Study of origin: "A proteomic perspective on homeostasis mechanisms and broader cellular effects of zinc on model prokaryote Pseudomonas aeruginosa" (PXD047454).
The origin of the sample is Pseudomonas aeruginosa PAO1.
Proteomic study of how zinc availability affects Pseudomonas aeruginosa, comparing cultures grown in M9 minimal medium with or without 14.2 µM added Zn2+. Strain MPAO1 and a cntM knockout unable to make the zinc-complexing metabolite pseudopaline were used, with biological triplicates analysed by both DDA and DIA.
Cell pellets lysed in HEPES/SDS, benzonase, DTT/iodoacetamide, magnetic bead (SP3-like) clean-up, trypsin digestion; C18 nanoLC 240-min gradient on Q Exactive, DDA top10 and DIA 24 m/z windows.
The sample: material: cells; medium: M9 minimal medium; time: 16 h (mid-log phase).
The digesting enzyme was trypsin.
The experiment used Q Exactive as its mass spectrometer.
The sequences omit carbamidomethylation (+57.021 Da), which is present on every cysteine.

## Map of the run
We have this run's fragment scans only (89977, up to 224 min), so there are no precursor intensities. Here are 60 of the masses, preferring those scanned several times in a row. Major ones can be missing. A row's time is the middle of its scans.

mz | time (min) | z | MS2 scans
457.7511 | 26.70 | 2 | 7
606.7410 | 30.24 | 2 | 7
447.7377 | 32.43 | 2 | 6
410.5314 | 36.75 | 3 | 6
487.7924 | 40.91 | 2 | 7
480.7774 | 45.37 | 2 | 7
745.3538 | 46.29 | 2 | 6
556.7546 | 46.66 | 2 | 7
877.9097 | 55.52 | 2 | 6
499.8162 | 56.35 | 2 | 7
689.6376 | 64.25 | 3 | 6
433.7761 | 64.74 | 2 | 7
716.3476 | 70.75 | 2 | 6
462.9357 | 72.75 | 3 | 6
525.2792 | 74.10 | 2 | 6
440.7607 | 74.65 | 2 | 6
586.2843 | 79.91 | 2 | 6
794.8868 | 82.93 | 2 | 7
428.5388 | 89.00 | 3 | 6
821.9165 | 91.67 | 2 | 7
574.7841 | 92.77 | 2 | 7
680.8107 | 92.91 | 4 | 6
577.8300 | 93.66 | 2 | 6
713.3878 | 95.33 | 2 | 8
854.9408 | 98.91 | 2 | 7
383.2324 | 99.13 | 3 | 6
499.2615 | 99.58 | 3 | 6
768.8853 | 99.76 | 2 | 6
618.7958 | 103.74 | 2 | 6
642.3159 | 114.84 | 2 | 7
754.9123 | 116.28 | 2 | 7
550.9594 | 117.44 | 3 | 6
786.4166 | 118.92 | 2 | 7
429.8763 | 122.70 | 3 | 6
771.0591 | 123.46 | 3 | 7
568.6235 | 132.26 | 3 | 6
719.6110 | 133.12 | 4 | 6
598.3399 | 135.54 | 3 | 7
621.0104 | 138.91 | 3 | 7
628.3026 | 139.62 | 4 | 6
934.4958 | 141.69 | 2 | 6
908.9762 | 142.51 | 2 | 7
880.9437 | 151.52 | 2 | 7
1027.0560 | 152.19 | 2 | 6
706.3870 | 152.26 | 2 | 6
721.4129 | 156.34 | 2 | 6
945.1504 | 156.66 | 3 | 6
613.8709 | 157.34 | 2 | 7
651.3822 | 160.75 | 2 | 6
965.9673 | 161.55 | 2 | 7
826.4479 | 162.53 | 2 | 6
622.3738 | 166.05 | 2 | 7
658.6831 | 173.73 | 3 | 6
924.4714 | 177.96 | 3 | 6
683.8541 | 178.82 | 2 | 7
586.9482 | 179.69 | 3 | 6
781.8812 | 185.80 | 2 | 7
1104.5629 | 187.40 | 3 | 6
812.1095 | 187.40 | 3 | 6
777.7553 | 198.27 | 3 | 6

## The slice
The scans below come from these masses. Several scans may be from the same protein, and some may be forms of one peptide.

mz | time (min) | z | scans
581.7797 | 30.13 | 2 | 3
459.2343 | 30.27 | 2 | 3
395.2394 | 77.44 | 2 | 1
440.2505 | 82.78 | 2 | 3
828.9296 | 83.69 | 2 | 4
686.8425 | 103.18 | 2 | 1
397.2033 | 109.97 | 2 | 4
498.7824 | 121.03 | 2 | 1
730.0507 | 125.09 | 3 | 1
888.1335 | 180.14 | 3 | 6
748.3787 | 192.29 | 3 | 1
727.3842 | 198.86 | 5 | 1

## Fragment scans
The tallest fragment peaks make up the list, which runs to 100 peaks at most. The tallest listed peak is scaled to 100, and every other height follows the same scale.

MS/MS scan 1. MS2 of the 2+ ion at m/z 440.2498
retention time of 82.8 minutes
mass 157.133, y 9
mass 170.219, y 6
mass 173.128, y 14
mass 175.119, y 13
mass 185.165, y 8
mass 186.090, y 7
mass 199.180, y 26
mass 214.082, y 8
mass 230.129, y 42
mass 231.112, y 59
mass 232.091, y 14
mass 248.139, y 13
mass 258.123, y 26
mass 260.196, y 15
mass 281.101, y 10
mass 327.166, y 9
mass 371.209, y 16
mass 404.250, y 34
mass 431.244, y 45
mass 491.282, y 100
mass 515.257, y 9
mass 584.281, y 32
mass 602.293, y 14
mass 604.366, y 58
Peak labels: 214.082 is int. SGS-H2O, 232.091 is int. SGS, 248.139 is a2, 258.123 is b2-H2O, 260.196 is y2, 371.209 is b3-H2O, 404.250 is y4, 431.244 is parent-H2O++, 491.282 is y5, 515.257 is b5-H2O, 602.293 is b6-H2O, 604.366 is y6
Top hit: QFLSGSLK (confidence 0.99)
Protein: Arginine/ornithine transport ATP-binding protein AotP (aotP, O30506)

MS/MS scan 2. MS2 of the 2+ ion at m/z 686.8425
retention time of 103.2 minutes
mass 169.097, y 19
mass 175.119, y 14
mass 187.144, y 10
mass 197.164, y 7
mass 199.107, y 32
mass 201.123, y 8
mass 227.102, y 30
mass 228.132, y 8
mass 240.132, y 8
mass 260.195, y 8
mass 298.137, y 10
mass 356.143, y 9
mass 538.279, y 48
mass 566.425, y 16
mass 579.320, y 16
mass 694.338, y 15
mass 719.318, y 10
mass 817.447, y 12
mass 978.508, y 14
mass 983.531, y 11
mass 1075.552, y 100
Peak labels: 169.097 is b2, 175.119 is y1, 199.107 is int. PE-CO, 227.102 is int. PE, 228.132 is int. NL, 298.137 is b3, 538.279 is y9++, 579.320 is y4, 694.338 is y5, 978.508 is y8, 1075.552 is y9
Top hit: APEPGNLDQLYR (confidence 0.90)
Protein: Stress response kinase A (srkA, Q9I632)

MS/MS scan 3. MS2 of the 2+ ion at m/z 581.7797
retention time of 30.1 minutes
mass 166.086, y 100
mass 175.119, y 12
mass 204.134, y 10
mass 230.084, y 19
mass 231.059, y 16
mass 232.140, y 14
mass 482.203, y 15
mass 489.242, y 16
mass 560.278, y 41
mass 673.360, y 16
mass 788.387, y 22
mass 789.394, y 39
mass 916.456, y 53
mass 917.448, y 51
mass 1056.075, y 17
Peak labels: 175.119 is y1, 232.140 is y2, 489.242 is y4, 560.278 is y5, 673.360 is y6, 788.387 is y7, 916.456 is y8
Top hit: VM[Oxidation]QDLAQEGR (confidence 0.99)
Protein: Arginine/ornithine transport ATP-binding protein AotP (aotP, O30506)

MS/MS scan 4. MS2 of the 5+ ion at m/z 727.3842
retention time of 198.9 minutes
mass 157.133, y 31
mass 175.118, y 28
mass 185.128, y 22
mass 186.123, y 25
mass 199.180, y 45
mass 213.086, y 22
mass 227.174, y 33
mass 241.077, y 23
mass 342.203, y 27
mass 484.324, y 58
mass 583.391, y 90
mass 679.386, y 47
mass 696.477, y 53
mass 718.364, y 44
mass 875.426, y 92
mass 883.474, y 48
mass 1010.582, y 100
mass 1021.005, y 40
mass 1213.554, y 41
Peak labels: none made
Top hit: no confident match

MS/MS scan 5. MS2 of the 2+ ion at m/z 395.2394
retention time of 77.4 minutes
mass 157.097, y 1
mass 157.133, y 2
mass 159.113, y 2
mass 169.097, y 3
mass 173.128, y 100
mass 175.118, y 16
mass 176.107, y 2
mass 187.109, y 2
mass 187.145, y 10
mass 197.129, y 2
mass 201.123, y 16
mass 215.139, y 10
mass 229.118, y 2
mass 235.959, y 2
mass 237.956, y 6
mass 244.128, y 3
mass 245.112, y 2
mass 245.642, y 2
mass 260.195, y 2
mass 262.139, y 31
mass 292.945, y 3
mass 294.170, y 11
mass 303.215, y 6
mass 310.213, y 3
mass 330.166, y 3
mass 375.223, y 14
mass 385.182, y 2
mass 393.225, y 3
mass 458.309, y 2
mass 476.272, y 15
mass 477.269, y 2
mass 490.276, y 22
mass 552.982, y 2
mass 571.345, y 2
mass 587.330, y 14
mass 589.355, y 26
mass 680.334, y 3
Peak labels: 173.128 is a2, 187.145 is int. LT-CO, 197.129 is int. LT-H2O, 201.123 is b2, 215.139 is int. LT, 229.118 is int. ID, 244.128 is y2-H2O, 245.112 is y2-NH3, 262.139 is y2, 330.166 is int. TID, 375.223 is y3, 476.272 is y4, 571.345 is y5-H2O, 589.355 is y5
Top hit: SILTIDK (confidence 0.90)
Protein: HotDog ACOT-type domain-containing protein (PA0449, Q9I669)

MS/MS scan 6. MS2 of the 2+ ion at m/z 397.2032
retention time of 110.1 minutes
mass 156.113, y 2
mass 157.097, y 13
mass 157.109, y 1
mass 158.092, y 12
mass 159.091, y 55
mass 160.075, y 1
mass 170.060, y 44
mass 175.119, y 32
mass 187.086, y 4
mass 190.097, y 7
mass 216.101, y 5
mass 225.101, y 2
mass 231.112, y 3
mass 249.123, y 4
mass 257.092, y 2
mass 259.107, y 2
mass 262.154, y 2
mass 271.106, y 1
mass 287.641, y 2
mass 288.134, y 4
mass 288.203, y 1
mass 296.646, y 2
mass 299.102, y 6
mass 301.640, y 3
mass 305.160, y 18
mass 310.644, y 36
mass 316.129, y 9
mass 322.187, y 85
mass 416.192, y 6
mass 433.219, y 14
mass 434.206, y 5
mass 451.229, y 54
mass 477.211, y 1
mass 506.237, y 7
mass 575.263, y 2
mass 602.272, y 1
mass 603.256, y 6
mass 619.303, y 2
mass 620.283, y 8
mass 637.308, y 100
Peak labels: none made
Top hit: unknown

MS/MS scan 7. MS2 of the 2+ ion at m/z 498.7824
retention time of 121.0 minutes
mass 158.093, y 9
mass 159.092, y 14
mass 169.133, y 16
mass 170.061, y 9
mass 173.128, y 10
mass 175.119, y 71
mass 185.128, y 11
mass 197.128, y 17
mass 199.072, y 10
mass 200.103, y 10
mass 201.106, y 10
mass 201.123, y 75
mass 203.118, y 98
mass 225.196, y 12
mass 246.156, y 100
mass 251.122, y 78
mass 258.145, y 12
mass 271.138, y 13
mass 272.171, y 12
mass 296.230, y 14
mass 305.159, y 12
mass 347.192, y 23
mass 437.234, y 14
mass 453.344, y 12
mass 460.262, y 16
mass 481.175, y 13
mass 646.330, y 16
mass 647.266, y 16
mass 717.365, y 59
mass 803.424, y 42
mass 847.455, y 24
Peak labels: none made
Top hit: unidentified

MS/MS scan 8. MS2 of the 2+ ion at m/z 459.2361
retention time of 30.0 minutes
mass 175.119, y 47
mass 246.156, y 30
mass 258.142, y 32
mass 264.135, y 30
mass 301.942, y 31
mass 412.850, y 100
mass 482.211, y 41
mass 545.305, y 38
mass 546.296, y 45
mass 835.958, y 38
Peak labels: 175.119 is y1, 246.156 is y2, 258.142 is b3, 545.305 is y5
Top hit: SLGDIEGAR (confidence 0.55); none of these (confidence 0.45)
Protein: ShlB/FhaC/HecB family hemolysin secretion/activation protein (PA0692, Q9I5N4), if the peptide is right

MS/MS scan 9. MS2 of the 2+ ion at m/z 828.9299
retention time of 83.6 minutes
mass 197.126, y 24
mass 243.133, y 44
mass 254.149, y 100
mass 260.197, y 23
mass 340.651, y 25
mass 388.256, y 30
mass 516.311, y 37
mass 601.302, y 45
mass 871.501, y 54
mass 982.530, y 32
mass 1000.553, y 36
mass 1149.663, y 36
Peak labels: 243.133 is int. LE, 254.149 is b3-H2O, 260.197 is y2, 388.256 is y3, 516.311 is y4, 871.501 is y7, 982.530 is y8-NH3
Top hit: GTLEEQQNQIQQLK (confidence 0.90)
Protein: Cell division coordinator CpoB (cpoB, G3XDB2)

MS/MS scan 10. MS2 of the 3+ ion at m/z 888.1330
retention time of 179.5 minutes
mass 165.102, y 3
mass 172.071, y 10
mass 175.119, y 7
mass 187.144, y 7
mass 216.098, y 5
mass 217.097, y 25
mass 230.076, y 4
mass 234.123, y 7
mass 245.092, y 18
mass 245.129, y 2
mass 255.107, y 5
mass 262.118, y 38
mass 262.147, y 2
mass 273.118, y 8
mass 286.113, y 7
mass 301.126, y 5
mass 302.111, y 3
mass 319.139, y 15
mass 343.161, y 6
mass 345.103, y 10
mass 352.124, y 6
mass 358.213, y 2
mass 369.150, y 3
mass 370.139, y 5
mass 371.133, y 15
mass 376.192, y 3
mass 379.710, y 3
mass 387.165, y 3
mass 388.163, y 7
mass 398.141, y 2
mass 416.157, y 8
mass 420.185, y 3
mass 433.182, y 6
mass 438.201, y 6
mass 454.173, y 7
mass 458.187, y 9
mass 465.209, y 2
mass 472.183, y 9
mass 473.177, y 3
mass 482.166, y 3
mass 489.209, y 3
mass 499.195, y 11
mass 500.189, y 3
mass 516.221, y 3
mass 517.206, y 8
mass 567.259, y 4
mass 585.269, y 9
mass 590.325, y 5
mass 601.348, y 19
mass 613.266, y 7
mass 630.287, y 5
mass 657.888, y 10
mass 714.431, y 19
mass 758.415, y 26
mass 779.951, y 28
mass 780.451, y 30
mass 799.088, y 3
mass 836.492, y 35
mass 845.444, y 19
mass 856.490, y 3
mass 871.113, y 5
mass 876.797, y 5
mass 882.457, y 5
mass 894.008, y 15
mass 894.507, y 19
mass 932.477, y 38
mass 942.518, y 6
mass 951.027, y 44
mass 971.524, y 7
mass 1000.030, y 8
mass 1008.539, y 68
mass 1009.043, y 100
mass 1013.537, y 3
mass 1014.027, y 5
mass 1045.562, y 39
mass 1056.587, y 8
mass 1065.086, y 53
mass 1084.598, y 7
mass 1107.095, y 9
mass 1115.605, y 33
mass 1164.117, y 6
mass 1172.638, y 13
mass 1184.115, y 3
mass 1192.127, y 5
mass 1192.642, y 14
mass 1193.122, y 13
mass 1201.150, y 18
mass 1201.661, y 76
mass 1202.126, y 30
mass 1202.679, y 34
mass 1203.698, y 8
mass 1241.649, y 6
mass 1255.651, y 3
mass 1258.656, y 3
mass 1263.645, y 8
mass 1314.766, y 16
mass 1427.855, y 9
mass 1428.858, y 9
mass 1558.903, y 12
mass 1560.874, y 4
Peak labels: none made
Top hit: unknown

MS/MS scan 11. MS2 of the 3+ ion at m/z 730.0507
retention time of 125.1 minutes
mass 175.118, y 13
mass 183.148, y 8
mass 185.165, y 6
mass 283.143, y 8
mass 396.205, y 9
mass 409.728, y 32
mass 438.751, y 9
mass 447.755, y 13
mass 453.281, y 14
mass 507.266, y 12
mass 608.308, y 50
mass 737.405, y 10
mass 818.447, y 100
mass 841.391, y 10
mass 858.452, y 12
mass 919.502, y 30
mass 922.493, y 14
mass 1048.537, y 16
Peak labels: none made
Top hit: none found

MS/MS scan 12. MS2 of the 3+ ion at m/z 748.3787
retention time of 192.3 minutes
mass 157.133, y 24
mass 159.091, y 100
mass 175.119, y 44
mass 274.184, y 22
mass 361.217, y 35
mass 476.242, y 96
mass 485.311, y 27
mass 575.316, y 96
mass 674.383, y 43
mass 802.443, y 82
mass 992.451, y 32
Peak labels: 159.091 is imm W, 175.119 is y1, 274.184 is y2, 361.217 is y3, 476.242 is y4, 575.316 is y5, 674.383 is y6, 802.443 is y7
Top hit: LQSIDGIAVDDWQQVVDSVR (confidence 0.90)
Protein: Putative zinc metalloprotease PA3649 (PA3649, Q9HXY3)

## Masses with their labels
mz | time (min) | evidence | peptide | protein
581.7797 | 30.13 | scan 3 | VM[Oxidation]QDLAQEGR | aotP
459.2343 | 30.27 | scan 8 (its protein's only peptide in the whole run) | SLGDIEGAR (uncertain) | ShlB/FhaC/HecB family hemolysin secretion/activation protein (Q9I5N4), if the peptide is right (rests on one peptide)
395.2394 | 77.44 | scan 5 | SILTIDK | HotDog ACOT-type domain-containing protein (Q9I669)
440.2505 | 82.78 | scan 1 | QFLSGSLK | aotP
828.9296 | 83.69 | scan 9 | GTLEEQQNQIQQLK | cpoB
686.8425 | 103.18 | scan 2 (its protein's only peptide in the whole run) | APEPGNLDQLYR | srkA (rests on one peptide)
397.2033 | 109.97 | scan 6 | no label | -
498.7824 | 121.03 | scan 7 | no label | -
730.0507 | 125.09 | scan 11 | no label | -
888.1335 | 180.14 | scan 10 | no label | -
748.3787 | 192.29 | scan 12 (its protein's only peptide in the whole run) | LQSIDGIAVDDWQQVVDSVR | PA3649 (rests on one peptide)
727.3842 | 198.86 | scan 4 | no label | -

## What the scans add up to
- Scans 1 and 3: 2 peptides of Arginine/ornithine transport ATP-binding protein AotP (aotP, O30506). These scans cover residues 191-200 and 247-254 of its 254 residues.